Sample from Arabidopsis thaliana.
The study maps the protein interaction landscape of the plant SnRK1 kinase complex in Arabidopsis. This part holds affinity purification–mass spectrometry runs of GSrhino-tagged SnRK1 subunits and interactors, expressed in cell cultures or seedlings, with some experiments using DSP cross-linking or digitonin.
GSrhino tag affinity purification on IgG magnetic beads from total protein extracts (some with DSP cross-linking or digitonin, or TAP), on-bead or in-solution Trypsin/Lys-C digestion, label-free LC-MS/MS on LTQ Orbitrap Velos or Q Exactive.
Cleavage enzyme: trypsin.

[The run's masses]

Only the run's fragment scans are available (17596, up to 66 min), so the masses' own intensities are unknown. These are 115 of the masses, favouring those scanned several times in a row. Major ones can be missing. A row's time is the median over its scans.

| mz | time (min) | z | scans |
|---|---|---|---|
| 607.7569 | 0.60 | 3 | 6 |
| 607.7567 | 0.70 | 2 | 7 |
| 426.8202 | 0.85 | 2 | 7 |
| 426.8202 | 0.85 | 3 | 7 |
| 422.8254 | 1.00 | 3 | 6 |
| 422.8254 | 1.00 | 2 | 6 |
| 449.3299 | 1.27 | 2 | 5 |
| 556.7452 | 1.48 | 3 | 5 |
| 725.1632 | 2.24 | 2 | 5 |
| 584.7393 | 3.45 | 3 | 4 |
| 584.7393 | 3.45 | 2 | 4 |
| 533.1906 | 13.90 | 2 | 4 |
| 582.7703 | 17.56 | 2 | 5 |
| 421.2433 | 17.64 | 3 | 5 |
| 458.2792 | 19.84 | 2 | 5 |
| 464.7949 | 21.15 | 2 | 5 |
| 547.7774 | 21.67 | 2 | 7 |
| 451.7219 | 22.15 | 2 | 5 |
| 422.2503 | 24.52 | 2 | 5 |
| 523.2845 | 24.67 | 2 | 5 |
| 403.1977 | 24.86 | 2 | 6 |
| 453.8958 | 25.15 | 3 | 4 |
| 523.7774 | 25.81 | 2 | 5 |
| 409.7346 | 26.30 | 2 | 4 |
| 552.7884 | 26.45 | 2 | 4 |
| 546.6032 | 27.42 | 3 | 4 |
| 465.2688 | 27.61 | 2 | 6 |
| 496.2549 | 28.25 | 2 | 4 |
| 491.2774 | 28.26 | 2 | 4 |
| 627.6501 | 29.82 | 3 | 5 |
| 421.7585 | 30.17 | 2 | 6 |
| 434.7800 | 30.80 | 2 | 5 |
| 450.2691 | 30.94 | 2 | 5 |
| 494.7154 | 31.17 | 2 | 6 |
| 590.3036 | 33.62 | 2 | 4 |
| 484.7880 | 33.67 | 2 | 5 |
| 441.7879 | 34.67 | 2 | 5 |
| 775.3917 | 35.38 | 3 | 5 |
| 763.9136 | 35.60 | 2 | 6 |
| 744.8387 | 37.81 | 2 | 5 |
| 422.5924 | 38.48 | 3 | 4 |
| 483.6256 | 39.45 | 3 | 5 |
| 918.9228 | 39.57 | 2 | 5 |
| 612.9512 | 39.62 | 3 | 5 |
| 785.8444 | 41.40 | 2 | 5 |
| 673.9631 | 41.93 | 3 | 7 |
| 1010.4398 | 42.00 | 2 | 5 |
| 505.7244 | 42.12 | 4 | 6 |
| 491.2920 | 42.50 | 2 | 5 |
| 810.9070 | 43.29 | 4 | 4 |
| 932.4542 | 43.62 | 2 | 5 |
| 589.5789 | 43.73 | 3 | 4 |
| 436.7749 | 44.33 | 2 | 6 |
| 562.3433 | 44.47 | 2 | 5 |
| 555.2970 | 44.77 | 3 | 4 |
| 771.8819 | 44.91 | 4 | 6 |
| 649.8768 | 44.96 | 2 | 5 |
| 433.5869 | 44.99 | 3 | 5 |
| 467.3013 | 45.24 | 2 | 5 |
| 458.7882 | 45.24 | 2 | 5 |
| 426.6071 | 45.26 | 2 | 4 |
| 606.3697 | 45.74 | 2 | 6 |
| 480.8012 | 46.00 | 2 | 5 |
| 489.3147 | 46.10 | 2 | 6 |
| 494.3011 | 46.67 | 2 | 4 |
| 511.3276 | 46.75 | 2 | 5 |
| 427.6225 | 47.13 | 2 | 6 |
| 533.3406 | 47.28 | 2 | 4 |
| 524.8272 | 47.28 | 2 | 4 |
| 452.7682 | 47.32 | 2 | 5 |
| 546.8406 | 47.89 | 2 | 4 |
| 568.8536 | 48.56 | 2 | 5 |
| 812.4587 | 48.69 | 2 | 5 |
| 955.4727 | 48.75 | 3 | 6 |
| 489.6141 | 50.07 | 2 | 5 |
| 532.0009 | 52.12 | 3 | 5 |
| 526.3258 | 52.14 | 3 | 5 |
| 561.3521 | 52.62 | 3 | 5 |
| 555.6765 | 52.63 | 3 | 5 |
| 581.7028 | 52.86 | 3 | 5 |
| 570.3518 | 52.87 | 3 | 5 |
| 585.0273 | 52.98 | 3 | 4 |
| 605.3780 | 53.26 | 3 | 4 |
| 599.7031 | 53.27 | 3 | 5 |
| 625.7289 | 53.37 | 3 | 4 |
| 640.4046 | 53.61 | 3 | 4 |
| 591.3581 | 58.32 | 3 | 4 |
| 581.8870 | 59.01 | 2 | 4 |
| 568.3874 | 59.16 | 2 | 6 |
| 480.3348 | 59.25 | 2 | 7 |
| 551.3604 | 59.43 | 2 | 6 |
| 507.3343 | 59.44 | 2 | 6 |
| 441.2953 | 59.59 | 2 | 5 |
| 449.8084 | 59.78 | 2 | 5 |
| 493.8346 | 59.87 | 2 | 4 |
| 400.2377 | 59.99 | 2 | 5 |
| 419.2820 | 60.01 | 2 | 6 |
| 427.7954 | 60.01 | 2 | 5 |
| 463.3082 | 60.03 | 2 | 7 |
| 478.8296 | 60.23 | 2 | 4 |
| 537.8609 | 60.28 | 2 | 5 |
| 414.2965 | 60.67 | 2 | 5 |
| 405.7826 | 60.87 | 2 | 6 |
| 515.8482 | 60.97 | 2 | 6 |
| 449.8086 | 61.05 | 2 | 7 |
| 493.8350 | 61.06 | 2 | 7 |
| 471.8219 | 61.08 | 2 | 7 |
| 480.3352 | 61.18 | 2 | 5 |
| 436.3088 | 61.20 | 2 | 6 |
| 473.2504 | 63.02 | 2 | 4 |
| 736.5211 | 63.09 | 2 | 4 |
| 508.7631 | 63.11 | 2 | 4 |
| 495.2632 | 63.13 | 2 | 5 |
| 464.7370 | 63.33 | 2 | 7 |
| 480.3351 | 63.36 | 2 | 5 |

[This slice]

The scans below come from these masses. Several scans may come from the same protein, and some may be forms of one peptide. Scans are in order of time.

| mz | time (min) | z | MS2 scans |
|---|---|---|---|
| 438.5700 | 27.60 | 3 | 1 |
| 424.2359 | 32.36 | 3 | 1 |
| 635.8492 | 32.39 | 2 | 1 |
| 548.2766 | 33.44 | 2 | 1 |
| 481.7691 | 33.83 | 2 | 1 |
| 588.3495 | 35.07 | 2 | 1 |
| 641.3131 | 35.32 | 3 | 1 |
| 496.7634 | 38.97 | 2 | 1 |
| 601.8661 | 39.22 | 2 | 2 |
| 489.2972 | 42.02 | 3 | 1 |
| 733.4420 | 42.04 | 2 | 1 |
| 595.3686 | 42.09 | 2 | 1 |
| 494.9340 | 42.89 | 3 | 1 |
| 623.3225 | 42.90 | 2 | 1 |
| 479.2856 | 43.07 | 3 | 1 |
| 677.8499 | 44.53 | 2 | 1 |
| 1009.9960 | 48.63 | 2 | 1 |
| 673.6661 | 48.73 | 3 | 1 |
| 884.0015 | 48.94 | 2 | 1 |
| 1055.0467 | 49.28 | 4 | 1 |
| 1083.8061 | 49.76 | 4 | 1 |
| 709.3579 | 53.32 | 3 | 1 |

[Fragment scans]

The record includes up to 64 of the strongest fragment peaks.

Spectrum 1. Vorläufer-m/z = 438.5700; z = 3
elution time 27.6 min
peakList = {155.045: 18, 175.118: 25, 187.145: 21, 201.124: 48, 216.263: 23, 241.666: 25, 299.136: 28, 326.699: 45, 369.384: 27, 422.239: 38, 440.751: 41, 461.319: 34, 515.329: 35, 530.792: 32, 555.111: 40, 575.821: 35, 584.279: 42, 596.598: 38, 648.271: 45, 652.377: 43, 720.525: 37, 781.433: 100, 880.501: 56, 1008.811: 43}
Putative peptide: YGNVVEHQVIR
Chance of being right: 99%
Assignments: 175.118 (y(1)+), 515.329 (y(4)+), 652.377 (y(5)+), 326.699 (y(5)++), 781.433 (y(6)+), 880.501 (y(7)+), 440.751 (y(7)++), 575.821 (y(10)++)

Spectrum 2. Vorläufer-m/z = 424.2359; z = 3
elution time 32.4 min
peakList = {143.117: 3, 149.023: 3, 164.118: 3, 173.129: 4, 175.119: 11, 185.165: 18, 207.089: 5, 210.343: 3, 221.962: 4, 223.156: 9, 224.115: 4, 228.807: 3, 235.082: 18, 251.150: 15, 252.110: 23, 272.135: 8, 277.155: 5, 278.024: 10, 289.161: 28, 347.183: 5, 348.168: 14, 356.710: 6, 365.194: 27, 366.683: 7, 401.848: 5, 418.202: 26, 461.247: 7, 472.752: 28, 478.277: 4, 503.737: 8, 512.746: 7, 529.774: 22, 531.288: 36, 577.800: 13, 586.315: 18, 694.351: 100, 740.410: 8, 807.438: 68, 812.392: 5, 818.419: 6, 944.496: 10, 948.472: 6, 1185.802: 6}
Putative peptide: VLNHLYIENR
Chance of being right: 99%
Assignments: 175.119 (y(1)+), 289.161 (y(2)+), 418.202 (y(3)+), 531.288 (y(4)+), 694.351 (y(5)+), 807.438 (y(6)+), 944.496 (y(7)+), 472.752 (y(7)++), 529.774 (y(8)++), 586.315 (y(9)++), 740.410 (b(6)+), 272.135 (y(2)-NH3+), 577.800 (y(9)-NH3++), 185.165 (a(2)+), 223.156 (internal HL-CO), 224.115 (internal NH-CO), 251.150 (internal HL), 252.110 (internal NH), 277.155 (internal LY), 365.194 (internal LNH), 478.277 (internal LNHL)

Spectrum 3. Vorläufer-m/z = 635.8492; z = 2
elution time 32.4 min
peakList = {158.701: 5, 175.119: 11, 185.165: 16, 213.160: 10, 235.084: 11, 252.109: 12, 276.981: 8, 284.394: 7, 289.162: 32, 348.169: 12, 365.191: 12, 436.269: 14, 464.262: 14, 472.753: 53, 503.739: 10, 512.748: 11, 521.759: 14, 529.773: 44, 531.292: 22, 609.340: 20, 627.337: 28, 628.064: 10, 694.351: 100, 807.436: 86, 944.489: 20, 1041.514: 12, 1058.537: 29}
Same neutral mass as scan 2, in a different charge state and at about the same time. The peaks in common include scan 2's y(1)+, y(2)+, y(4)+, y(5)+, y(6)+, y(7)+, y(7)++ and y(8)++.
Putative peptide: VLNHLYIENR
Chance of being right: 99%
Assignments: 175.119 (y(1)+), 289.162 (y(2)+), 531.292 (y(4)+), 694.351 (y(5)+), 807.436 (y(6)+), 944.489 (y(7)+), 472.753 (y(7)++), 1058.537 (y(8)+), 529.773 (y(8)++), 213.160 (b(2)+), 464.262 (b(4)+), 1041.514 (y(8)-NH3+), 185.165 (a(2)+), 436.269 (a(4)+), 627.337 (precursor-NH3++), 252.109 (internal NH), 365.191 (internal LNH)

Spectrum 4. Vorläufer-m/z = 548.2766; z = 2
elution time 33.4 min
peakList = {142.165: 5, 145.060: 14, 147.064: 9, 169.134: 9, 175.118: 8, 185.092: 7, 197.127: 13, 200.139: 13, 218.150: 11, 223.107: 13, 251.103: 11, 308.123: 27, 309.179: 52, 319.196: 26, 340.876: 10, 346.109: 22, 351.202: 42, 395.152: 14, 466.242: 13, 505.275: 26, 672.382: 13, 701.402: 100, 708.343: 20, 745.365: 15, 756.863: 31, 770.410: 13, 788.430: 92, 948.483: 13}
Putative peptide: SGYSPVWTAK
Chance of being right: 99%
Assignments: 218.150 (y(2)+), 319.196 (y(3)+), 505.275 (y(4)+), 701.402 (y(6)+), 351.202 (y(6)++), 788.430 (y(7)+), 145.060 (b(2)+), 308.123 (b(3)+), 395.152 (b(4)+), 200.139 (y(2)-H2O+), 770.410 (y(7)-H2O+), 169.134 (internal PV-CO), 185.092 (internal SP), 197.127 (internal PV), 223.107 (internal YS-CO), 251.103 (internal YS)

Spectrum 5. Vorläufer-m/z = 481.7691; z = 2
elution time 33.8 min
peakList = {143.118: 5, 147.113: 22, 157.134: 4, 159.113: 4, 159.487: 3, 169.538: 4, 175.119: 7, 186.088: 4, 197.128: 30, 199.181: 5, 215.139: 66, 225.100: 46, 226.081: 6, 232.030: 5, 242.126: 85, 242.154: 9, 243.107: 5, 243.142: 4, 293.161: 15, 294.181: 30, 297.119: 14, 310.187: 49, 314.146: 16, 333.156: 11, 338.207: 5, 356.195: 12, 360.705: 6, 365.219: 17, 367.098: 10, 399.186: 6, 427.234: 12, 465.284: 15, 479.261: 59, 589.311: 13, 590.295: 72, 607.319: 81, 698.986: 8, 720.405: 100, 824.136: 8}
Putative peptide: ELIQNAFK
Chance of being right: 99%
Assignments: 147.113 (y(1)+), 294.181 (y(2)+), 365.219 (y(3)+), 479.261 (y(4)+), 607.319 (y(5)+), 720.405 (y(6)+), 360.705 (y(6)++), 590.295 (y(5)-NH3+), 338.207 (b(3)-H2O+), 215.139 (a(2)+), 186.088 (internal NA), 243.107 (internal QN), 314.146 (internal QNA), 333.156 (internal NAF), 356.195 (internal IQN)

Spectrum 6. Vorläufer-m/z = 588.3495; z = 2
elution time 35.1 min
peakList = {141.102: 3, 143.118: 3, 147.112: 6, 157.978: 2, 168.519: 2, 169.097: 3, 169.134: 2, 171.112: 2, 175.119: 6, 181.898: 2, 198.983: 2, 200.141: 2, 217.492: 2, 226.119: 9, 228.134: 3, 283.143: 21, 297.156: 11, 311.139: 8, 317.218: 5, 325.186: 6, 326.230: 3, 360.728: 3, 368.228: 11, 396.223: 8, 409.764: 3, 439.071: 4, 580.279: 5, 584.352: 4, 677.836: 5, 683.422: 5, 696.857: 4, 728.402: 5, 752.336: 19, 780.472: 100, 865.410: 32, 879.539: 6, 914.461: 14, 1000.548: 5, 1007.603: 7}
Putative peptide: APQVPVAPLQR
Chance of being right: 99%
Assignments: 175.119 (y(1)+), 584.352 (y(5)+), 683.422 (y(6)+), 780.472 (y(7)+), 879.539 (y(8)+), 1007.603 (y(9)+), 169.097 (b(2)+), 297.156 (b(3)+), 396.223 (b(4)+), 141.102 (a(2)+), 368.228 (a(4)+), 143.118 (internal VA-CO), 171.112 (internal VA), 200.141 (internal QV-CO), 226.119 (internal PQ), 228.134 (internal QV), 325.186 (internal PQV)

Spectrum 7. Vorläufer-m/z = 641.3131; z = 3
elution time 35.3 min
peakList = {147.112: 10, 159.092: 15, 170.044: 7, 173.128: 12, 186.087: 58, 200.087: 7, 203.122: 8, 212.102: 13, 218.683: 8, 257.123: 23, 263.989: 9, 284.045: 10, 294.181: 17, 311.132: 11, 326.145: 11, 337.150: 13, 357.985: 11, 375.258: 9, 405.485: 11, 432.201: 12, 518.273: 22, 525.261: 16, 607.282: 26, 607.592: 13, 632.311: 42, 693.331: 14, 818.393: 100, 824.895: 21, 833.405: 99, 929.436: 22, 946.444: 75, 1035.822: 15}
Putative peptide: ANAPPSPNNIQWNQSQR
Chance of being right: 90%
Assignments: 518.273 (y(4)+), 632.311 (y(5)+), 818.393 (y(6)+), 946.444 (y(7)+), 833.405 (y(14)++), 186.087 (b(2)+), 257.123 (b(3)+), 929.436 (y(7)-NH3+), 824.895 (y(14)-NH3++), 337.150 (b(4)-NH3+), 212.102 (internal PN), 326.145 (internal PNN), 607.282 (internal PPSPNN), 159.092 (imm W)

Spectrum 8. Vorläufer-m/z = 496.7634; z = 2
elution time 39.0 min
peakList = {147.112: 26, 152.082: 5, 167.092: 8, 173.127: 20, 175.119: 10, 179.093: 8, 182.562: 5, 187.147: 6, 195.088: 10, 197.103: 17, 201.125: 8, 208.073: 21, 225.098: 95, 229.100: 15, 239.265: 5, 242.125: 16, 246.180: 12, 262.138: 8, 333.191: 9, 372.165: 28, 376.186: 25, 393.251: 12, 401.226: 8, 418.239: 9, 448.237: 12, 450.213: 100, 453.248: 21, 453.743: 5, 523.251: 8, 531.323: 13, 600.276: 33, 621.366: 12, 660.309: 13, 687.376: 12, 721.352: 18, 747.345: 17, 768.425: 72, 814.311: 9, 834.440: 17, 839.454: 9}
Putative peptide: SHFLDFVK
Chance of being right: 99%
Assignments: 147.112 (y(1)+), 246.180 (y(2)+), 393.251 (y(3)+), 621.366 (y(5)+), 768.425 (y(6)+), 453.248 (y(7)++), 225.098 (b(2)+), 372.165 (b(3)+), 600.276 (b(5)+), 747.345 (b(6)+), 197.103 (a(2)+), 376.186 (internal FLD), 523.251 (internal FLDF)

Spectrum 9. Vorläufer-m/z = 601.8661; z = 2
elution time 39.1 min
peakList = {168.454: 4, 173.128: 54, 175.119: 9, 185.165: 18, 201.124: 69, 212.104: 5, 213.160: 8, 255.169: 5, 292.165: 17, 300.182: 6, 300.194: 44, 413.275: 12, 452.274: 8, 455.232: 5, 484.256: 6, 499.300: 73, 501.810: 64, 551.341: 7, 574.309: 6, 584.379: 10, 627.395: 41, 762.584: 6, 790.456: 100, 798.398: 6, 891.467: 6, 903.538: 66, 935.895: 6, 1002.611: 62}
Putative peptide: TVVIYKPVQR
Chance of being right: 99%
Assignments: 175.119 (y(1)+), 499.300 (y(4)+), 627.395 (y(5)+), 790.456 (y(6)+), 903.538 (y(7)+), 452.274 (y(7)++), 1002.611 (y(8)+), 501.810 (y(8)++), 551.341 (y(9)++), 201.124 (b(2)+), 300.194 (b(3)+), 413.275 (b(4)+), 173.128 (a(2)+), 185.165 (internal VI-CO), 213.160 (internal VI), 292.165 (internal YK)

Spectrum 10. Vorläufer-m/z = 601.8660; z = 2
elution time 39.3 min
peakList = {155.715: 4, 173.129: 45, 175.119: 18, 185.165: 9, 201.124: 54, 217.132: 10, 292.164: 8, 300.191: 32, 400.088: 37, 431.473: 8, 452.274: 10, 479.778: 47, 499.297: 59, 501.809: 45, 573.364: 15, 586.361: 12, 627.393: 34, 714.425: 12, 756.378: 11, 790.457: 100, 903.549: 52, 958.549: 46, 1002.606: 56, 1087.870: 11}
The same precursor as scan 9 and at about the same time. The peaks in common include scan 9's y(1)+, y(4)+, y(5)+, y(6)+, y(7)+, y(7)++, y(8)+ and y(8)++.
Putative peptide: TVVIYKPVQR
Chance of being right: 99%
Assignments: 175.119 (y(1)+), 499.297 (y(4)+), 627.393 (y(5)+), 790.457 (y(6)+), 903.549 (y(7)+), 452.274 (y(7)++), 1002.606 (y(8)+), 501.809 (y(8)++), 201.124 (b(2)+), 300.191 (b(3)+), 173.129 (a(2)+), 292.164 (internal YK)

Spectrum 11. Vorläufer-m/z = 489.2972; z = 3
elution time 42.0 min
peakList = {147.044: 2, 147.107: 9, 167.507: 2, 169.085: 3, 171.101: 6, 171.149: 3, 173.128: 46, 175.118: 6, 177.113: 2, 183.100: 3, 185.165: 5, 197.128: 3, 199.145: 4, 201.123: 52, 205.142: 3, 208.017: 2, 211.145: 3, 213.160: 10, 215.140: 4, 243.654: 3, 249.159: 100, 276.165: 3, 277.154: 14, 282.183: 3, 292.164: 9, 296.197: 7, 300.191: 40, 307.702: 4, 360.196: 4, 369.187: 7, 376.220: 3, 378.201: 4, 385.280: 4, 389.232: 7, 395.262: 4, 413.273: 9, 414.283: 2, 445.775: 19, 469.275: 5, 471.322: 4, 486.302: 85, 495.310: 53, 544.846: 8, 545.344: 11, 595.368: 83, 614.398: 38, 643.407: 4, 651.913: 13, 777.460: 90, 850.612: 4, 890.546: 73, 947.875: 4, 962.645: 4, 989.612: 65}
Putative peptide: YITVVLYKPLTR
Chance of being right: 99%
Assignments: 175.118 (y(1)+), 276.165 (y(2)+), 486.302 (y(4)+), 243.654 (y(4)++), 614.398 (y(5)+), 307.702 (y(5)++), 777.460 (y(6)+), 389.232 (y(6)++), 890.546 (y(7)+), 445.775 (y(7)++), 989.612 (y(8)+), 495.310 (y(8)++), 544.846 (y(9)++), 595.368 (y(10)++), 651.913 (y(11)++), 277.154 (b(2)+), 378.201 (b(3)+), 469.275 (y(4)-NH3+), 249.159 (a(2)+), 171.149 (internal VV-CO), 173.128 (internal TV-CO), 185.165 (internal VL-CO), 197.128 (internal IT-H2O), 199.145 (internal VV), 201.123 (internal TV), 211.145 (internal PL), 213.160 (internal VL), 215.140 (internal IT), 292.164 (internal YK), 300.191 (internal TVV), 376.220 (internal VLY), 413.273 (internal ITVV)

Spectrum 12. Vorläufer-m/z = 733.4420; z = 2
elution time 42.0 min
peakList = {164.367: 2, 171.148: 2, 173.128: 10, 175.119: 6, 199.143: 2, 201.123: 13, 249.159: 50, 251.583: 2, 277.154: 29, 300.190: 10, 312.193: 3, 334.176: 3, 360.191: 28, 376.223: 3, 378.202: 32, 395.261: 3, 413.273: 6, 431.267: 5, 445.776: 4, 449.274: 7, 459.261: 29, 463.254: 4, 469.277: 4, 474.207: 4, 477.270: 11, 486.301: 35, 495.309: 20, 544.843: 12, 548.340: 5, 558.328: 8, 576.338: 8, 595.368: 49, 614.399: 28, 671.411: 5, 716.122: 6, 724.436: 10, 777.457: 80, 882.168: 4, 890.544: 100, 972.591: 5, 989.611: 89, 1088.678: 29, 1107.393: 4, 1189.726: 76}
The same neutral mass as scan 11, in a different charge state and at about the same time. Shared peaks include scan 11's y(5)+, y(6)+, y(7)+, y(7)++, y(8)+, y(8)++, y(9)++ and y(10)++.
Putative peptide: YITVVLYKPLTR
Chance of being right: 99%
Assignments: 175.119 (y(1)+), 486.301 (y(4)+), 614.399 (y(5)+), 777.457 (y(6)+), 890.544 (y(7)+), 445.776 (y(7)++), 989.611 (y(8)+), 495.309 (y(8)++), 1088.678 (y(9)+), 544.843 (y(9)++), 1189.726 (y(10)+), 595.368 (y(10)++), 277.154 (b(2)+), 378.202 (b(3)+), 477.270 (b(4)+), 576.338 (b(5)+), 469.277 (y(4)-NH3+), 972.591 (y(8)-NH3+), 360.191 (b(3)-H2O+), 459.261 (b(4)-H2O+), 558.328 (b(5)-H2O+), 671.411 (b(6)-H2O+), 249.159 (a(2)+), 449.274 (a(4)+), 548.340 (a(5)+), 724.436 (precursor-H2O++), 171.148 (internal VV-CO), 173.128 (internal TV-CO), 199.143 (internal VV), 201.123 (internal TV), 300.190 (internal TVV), 312.193 (internal PLT), 376.223 (internal VLY), 413.273 (internal ITVV)

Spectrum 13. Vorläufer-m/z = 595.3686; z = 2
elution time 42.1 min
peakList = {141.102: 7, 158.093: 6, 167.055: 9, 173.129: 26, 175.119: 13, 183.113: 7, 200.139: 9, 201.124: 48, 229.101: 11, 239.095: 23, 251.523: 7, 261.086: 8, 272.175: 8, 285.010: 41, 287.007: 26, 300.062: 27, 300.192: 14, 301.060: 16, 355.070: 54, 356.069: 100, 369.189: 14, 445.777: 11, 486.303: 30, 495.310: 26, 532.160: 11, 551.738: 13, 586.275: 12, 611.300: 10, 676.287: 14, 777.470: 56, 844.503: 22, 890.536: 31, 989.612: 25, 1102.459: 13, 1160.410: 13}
Against scan 12, this peptide measures about 276.15 Da lighter. The peaks in common include that scan's y(1)+, y(4)+, y(6)+, y(7)+, y(7)++, y(8)+ and y(8)++. Shifted by that mass: scan 12's b(4)+ to 201.124 (b(2)+ here), b(5)+ to 300.192 (b(3)+ here).
Putative peptide: TVVLYKPLTR
Chance of being right: 99%
Assignments: 175.119 (y(1)+), 486.303 (y(4)+), 777.470 (y(6)+), 890.536 (y(7)+), 445.777 (y(7)++), 989.612 (y(8)+), 495.310 (y(8)++), 201.124 (b(2)+), 300.192 (b(3)+), 158.093 (y(1)-NH3+), 183.113 (b(2)-H2O+), 173.129 (a(2)+)

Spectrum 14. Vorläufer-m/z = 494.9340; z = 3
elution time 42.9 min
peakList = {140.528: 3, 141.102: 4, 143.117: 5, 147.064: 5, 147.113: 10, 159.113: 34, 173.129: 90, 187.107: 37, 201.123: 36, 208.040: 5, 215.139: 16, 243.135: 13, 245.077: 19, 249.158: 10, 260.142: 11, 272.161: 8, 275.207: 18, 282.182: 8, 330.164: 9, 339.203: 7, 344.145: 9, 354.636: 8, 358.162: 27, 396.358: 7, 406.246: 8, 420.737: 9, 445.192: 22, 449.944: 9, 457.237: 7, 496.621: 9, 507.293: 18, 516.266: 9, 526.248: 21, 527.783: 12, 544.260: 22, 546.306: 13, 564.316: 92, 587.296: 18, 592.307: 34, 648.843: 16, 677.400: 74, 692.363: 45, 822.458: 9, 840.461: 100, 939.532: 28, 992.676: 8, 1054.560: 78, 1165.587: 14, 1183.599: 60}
Putative peptide: VSLEDVYLGTMKK
Chance of being right: 99%
Assignments: 147.113 (y(1)+), 275.207 (y(2)+), 406.246 (y(3)+), 507.293 (y(4)+), 564.316 (y(5)+), 677.400 (y(6)+), 339.203 (y(6)++), 840.461 (y(7)+), 420.737 (y(7)++), 939.532 (y(8)+), 1054.560 (y(9)+), 527.783 (y(9)++), 1183.599 (y(10)+), 592.307 (y(10)++), 648.843 (y(11)++), 692.363 (y(12)++), 187.107 (b(2)+), 544.260 (b(5)+), 546.306 (y(5)-H2O+), 822.458 (y(7)-H2O+), 1165.587 (y(10)-H2O+), 282.182 (b(3)-H2O+), 526.248 (b(5)-H2O+), 159.113 (a(2)+), 516.266 (a(5)+), 173.129 (internal SL-CO), 201.123 (internal SL), 215.139 (internal LE-CO), 243.135 (internal LE), 245.077 (internal ED), 260.142 (internal MK), 272.161 (internal LGT), 330.164 (internal SLE), 344.145 (internal EDV), 358.162 (internal LED), 445.192 (internal SLED)

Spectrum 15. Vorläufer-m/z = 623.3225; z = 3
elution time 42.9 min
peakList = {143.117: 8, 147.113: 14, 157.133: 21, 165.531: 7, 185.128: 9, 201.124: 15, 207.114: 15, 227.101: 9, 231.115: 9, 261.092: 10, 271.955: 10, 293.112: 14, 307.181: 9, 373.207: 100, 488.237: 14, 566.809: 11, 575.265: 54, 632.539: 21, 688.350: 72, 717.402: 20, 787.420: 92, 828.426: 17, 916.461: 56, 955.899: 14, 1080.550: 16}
Putative peptide: FKELAQAYEVLSDPEK isolated at M+1
Chance of being right: 99%
Assignments: 147.113 (y(1)+), 373.207 (y(3)+), 488.237 (y(4)+), 575.265 (y(5)+), 688.350 (y(6)+), 787.420 (y(7)+), 916.461 (y(8)+), 717.402 (b(6)+), 157.133 (internal LA-CO), 185.128 (internal LA), 201.124 (internal LS), 227.101 (internal PE), 293.112 (internal YE)

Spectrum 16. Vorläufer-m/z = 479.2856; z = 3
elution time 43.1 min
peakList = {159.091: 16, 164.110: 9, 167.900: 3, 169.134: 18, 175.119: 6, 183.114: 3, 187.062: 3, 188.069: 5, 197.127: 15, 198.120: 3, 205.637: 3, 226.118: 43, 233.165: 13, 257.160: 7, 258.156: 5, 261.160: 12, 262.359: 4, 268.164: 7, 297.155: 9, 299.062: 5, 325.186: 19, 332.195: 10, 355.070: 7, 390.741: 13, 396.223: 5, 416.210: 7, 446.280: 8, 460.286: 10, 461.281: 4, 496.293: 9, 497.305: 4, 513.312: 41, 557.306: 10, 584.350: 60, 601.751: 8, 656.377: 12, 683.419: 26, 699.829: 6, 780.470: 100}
Against scan 6, this peptide measures about 260.15 Da heavier. Recurring here: that scan's y(1)+, y(5)+, y(6)+ and y(7)+. Moved by the same mass: that scan's b(3)+ to 557.306 (b(5)+ here), b(4)+ to 656.377 (b(6)+ here).
Putative peptide: LFAPQVPVAPLQR
Chance of being right: 99%
Assignments: 175.119 (y(1)+), 513.312 (y(4)+), 257.160 (y(4)++), 584.350 (y(5)+), 683.419 (y(6)+), 780.470 (y(7)+), 390.741 (y(7)++), 261.160 (b(2)+), 332.195 (b(3)+), 557.306 (b(5)+), 656.377 (b(6)+), 496.293 (y(4)-NH3+), 233.165 (a(2)+), 169.134 (internal VP-CO), 197.127 (internal VP), 226.118 (internal PQ), 268.164 (internal PVA), 297.155 (internal APQ), 325.186 (internal PQV), 396.223 (internal APQV)

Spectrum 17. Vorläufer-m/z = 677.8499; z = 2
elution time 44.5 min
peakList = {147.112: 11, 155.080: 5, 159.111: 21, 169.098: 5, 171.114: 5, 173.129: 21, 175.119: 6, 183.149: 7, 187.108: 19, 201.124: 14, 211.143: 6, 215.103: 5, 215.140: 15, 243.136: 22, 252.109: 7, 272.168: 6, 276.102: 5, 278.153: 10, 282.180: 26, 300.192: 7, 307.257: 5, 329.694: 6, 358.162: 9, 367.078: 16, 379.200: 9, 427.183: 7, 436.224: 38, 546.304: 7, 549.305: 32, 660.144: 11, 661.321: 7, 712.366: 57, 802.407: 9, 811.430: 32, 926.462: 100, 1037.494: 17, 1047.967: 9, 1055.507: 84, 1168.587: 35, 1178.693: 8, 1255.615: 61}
Against scan 14, this peptide measures about 128.09 Da lighter. Shared peaks include that scan's b(2)+ and y(1)+. Shifted by that mass: scan 14's y(3)+ to 278.153 (y(2)+ here), y(4)+ to 379.200 (y(3)+ here), y(5)+ to 436.224 (y(4)+ here), y(6)+ to 549.305 (y(5)+ here), y(7)+ to 712.366 (y(6)+ here).
Putative peptide: VSLEDVYLGTMK
Chance of being right: 99%
Assignments: 147.112 (y(1)+), 278.153 (y(2)+), 379.200 (y(3)+), 436.224 (y(4)+), 549.305 (y(5)+), 712.366 (y(6)+), 811.430 (y(7)+), 926.462 (y(8)+), 1055.507 (y(9)+), 1168.587 (y(10)+), 1255.615 (y(11)+), 187.108 (b(2)+), 300.192 (b(3)+), 1037.494 (y(9)-H2O+), 169.098 (b(2)-H2O+), 282.180 (b(3)-H2O+), 159.111 (a(2)+), 171.114 (internal LG), 173.129 (internal SL-CO), 201.124 (internal SL), 215.103 (internal DV), 358.162 (internal LED)

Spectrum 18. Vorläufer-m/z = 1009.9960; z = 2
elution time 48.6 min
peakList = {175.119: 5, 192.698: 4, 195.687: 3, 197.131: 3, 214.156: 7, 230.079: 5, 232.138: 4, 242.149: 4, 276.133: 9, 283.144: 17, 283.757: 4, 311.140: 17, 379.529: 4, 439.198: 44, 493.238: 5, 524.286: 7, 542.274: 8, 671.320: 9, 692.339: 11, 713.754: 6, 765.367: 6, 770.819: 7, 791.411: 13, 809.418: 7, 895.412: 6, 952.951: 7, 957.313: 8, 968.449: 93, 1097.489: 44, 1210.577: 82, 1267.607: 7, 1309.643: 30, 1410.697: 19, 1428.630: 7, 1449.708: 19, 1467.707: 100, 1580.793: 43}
Putative peptide: YFQIGTVIEPAEEFYGR
Chance of being right: 99%
Assignments: 175.119 (y(1)+), 232.138 (y(2)+), 542.274 (y(4)+), 671.320 (y(5)+), 968.449 (y(8)+), 1097.489 (y(9)+), 1210.577 (y(10)+), 1309.643 (y(11)+), 1410.697 (y(12)+), 1467.707 (y(13)+), 1580.793 (y(14)+), 311.140 (b(2)+), 439.198 (b(3)+), 809.418 (b(7)+), 1449.708 (y(13)-H2O+), 692.339 (b(6)-H2O+), 791.411 (b(7)-H2O+), 283.144 (a(2)+), 214.156 (internal QI-CO), 242.149 (internal QI), 276.133 (internal FQ)

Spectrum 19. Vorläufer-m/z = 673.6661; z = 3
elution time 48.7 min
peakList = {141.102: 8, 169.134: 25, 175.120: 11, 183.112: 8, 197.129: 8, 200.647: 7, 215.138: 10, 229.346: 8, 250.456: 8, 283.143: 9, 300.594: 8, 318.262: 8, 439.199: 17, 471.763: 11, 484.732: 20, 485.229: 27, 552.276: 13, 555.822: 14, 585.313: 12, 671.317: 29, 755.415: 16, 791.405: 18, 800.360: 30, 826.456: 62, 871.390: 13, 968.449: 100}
Same neutral mass as scan 18, at another charge and at about the same time. Shared peaks include scan 18's b(3)+, y(1)+, y(5)+ and y(8)+.
Putative peptide: YFQIGTVIEPAEEFYGR
Chance of being right: 90%
Assignments: 175.120 (y(1)+), 671.317 (y(5)+), 800.360 (y(6)+), 871.390 (y(7)+), 968.449 (y(8)+), 484.732 (y(8)++), 439.199 (b(3)+), 552.276 (b(4)+), 791.405 (b(7)-H2O+), 283.143 (a(2)+)

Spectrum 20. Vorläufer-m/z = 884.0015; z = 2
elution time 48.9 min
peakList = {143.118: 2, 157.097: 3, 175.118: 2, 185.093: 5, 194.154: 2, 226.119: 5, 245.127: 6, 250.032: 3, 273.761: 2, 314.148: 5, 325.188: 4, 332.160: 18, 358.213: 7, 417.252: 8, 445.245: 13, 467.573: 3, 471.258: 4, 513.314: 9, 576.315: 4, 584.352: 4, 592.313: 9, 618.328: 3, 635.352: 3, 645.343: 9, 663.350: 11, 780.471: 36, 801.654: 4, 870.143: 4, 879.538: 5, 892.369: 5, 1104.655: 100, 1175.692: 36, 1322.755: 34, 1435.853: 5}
Against scan 16, this peptide measures about 331.15 Da heavier. Shared peaks include that scan's y(1)+, y(4)+, y(5)+ and y(7)+. Moved by the same mass: that scan's b(2)+ to 592.313 (b(5)+ here), b(3)+ to 663.350 (b(6)+ here).
Putative peptide: SPFLFAPQVPVAPLQR
Chance of being right: 99%
Assignments: 175.118 (y(1)+), 513.314 (y(4)+), 584.352 (y(5)+), 780.471 (y(7)+), 879.538 (y(8)+), 1104.655 (y(10)+), 1175.692 (y(11)+), 1322.755 (y(12)+), 1435.853 (y(13)+), 185.093 (b(2)+), 332.160 (b(3)+), 445.245 (b(4)+), 592.313 (b(5)+), 663.350 (b(6)+), 314.148 (b(3)-H2O+), 645.343 (b(6)-H2O+), 157.097 (a(2)+), 417.252 (a(4)+), 635.352 (a(6)+), 226.119 (internal PQ), 245.127 (internal PF), 325.188 (internal PQV), 358.213 (internal PFL), 576.315 (internal PFLFA)

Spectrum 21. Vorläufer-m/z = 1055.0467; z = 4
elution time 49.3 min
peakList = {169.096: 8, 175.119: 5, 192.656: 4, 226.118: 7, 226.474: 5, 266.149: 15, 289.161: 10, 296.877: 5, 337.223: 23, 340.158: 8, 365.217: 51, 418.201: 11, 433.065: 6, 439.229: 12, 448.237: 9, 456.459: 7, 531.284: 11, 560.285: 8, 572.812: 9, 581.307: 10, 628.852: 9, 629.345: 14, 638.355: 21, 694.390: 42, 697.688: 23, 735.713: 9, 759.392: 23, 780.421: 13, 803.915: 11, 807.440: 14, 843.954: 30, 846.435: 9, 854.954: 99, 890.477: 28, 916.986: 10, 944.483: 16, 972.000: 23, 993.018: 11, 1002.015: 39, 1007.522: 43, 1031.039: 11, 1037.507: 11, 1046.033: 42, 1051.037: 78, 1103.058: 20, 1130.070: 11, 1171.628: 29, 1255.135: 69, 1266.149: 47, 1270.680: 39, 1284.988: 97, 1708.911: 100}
Relative to scan 2, the neutral mass is about 2946.47 Da heavier. The peaks in common include that scan's y(1)+, y(2)+, y(3)+, y(4)+, y(6)+ and y(7)+.
Putative peptide: PPAVPPHLQHSLLGNQGSMELAYAPQNVVLNHLYIENR
Chance of being right: 90%
Assignments: 175.119 (y(1)+), 289.161 (y(2)+), 418.201 (y(3)+), 531.284 (y(4)+), 807.440 (y(6)+), 944.483 (y(7)+), 1171.628 (y(9)+), 1270.680 (y(10)+), 1708.911 (y(14)+), 854.954 (y(14)++), 890.477 (y(15)++), 972.000 (y(16)++), 1007.522 (y(17)++), 1266.149 (y(22)++), 1284.988 (y(34)+++), 266.149 (b(3)+), 365.217 (b(4)+), 581.307 (b(11)++), 694.390 (b(13)++), 843.954 (b(16)++), 1046.033 (b(20)++), 697.688 (b(20)+++), 1255.135 (b(24)++), 846.435 (y(14)-NH3++), 628.852 (b(12)-H2O++), 629.345 (b(12)-NH3++), 1037.507 (b(20)-NH3++), 337.223 (a(4)+), 169.096 (internal PA), 226.118 (internal PQ), 439.229 (internal PQNV)

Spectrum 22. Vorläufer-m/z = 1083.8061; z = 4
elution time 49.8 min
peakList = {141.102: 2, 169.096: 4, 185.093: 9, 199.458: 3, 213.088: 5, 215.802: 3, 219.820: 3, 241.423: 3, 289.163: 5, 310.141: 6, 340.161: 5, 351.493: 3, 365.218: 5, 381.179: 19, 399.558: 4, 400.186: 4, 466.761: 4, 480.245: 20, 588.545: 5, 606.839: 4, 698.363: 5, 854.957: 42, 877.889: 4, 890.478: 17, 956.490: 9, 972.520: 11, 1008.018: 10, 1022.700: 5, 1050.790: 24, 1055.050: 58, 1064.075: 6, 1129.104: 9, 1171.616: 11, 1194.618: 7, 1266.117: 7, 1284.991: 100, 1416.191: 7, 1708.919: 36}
Relative to scan 21, this peptide measures about 115.04 Da heavier. Recurring here: that scan's y(2)+, y(9)+, y(14)+, y(14)++, y(15)++ and y(34)+++. Moved by the same mass: scan 21's b(3)+ to 381.179 (b(4)+ here), b(4)+ to 480.245 (b(5)+ here).
Putative peptide: DPPAVPPHLQHSLLGNQGSMELAYAPQNVVLNHLYIENR
Chance of being right: 90%
Assignments: 289.163 (y(2)+), 1171.616 (y(9)+), 1708.919 (y(14)+), 854.957 (y(14)++), 890.478 (y(15)++), 1064.075 (y(18)++), 1284.991 (y(34)+++), 213.088 (b(2)+), 310.141 (b(3)+), 381.179 (b(4)+), 480.245 (b(5)+), 1055.050 (y(18)-H2O++), 1416.191 (b(27)-H2O++), 185.093 (a(2)+), 141.102 (internal PA-CO), 169.096 (internal PA), 340.161 (internal PQN), 365.218 (internal PPAV)

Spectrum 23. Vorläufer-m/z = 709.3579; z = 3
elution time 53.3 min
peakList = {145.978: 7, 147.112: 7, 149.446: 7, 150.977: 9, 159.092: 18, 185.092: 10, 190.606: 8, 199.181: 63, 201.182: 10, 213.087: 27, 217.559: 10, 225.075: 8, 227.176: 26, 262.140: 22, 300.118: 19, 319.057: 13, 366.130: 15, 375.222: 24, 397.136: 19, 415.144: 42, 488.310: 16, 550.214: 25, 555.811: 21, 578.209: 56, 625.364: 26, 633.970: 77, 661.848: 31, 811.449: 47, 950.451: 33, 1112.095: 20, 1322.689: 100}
Putative peptide: ILPDSDYPDWLWHLLDK
Chance of being right: 99%
Assignments: 147.112 (y(1)+), 262.140 (y(2)+), 375.222 (y(3)+), 488.310 (y(4)+), 625.364 (y(5)+), 811.449 (y(6)+), 555.811 (y(8)++), 1322.689 (y(10)+), 661.848 (y(10)++), 950.451 (y(15)++), 633.970 (y(15)+++), 227.176 (b(2)+), 199.181 (a(2)+), 185.092 (internal PD-CO), 213.087 (internal PD), 300.118 (internal PDS), 366.130 (internal SDY), 415.144 (internal PDSD), 578.209 (internal PDSDY), 159.092 (imm W)

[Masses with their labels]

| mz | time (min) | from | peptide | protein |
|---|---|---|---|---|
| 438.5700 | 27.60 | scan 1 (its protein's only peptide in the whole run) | YGNVVEHQVIR | RRM domain-containing protein (A0A178VK17) (rests on one peptide) |
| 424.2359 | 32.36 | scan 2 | VLNHLYIENR | KINB3 |
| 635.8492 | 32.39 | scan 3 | VLNHLYIENR | KINB3 |
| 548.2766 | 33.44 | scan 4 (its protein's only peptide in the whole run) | SGYSPVWTAK | Btz domain-containing protein (A0A5S9UHV7) (rests on one peptide) |
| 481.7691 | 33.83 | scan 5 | ELIQNAFK | hypothetical protein (A0A7G2FBA7) |
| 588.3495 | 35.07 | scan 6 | APQVPVAPLQR | KINB1 |
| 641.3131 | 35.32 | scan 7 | ANAPPSPNNIQWNQSQR | a variant or close relative of KINB1 |
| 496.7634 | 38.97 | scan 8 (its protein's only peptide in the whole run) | SHFLDFVK | hypothetical protein (A0A7G2FJG6) (rests on one peptide) |
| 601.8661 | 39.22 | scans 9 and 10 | TVVIYKPVQR | KINB3 |
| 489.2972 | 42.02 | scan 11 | YITVVLYKPLTR | KINB1 |
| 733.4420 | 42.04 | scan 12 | YITVVLYKPLTR | KINB1 |
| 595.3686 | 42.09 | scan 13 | TVVLYKPLTR | KINB1 |
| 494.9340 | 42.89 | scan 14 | VSLEDVYLGTMKK | ATJ3 |
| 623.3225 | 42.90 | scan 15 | FKELAQAYEVLSDPEK isolated at M+1 | ATJ3 (or a close relative) |
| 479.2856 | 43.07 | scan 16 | LFAPQVPVAPLQR | KINB1 |
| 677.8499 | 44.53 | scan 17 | VSLEDVYLGTMK | ATJ3 |
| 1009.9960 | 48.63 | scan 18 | YFQIGTVIEPAEEFYGR | Fcf2 pre-rRNA processing protein (F4KCY1) |
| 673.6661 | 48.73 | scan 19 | YFQIGTVIEPAEEFYGR | Fcf2 pre-rRNA processing protein (F4KCY1) |
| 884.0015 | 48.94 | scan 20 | SPFLFAPQVPVAPLQR | KINB1 |
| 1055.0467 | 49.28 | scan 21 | PPAVPPHLQHSLLGNQGSMELAYAPQNVVLNHLYIENR | KINB3 |
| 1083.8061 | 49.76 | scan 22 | DPPAVPPHLQHSLLGNQGSMELAYAPQNVVLNHLYIENR | KINB3 |
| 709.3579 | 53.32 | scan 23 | ILPDSDYPDWLWHLLDK | Large ribosomal subunit protein mL54 (A0A654F383) |

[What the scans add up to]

- Scans 2, 3, 9, 10, 21 and 22: 4 peptides of SNF1-related protein kinase regulatory subunit beta-3 (KINB3, Q9ZUU8). These scans cover residues 40-78 and 99-108 of its 114 residues.
- Scans 6, 7, 11, 12, 13, 16 and 20: 6 peptides of SNF1-related protein kinase regulatory subunit beta-1 (KINB1, Q84VQ1) or of its close relatives.
- Scans 14, 15 and 17: 3 peptides of Chaperone protein dnaJ 3 (ATJ3, Q94AW8). These scans cover residues 52-67 and 127-139 of its 420 residues. 1 of the peptides could also come from a close relative.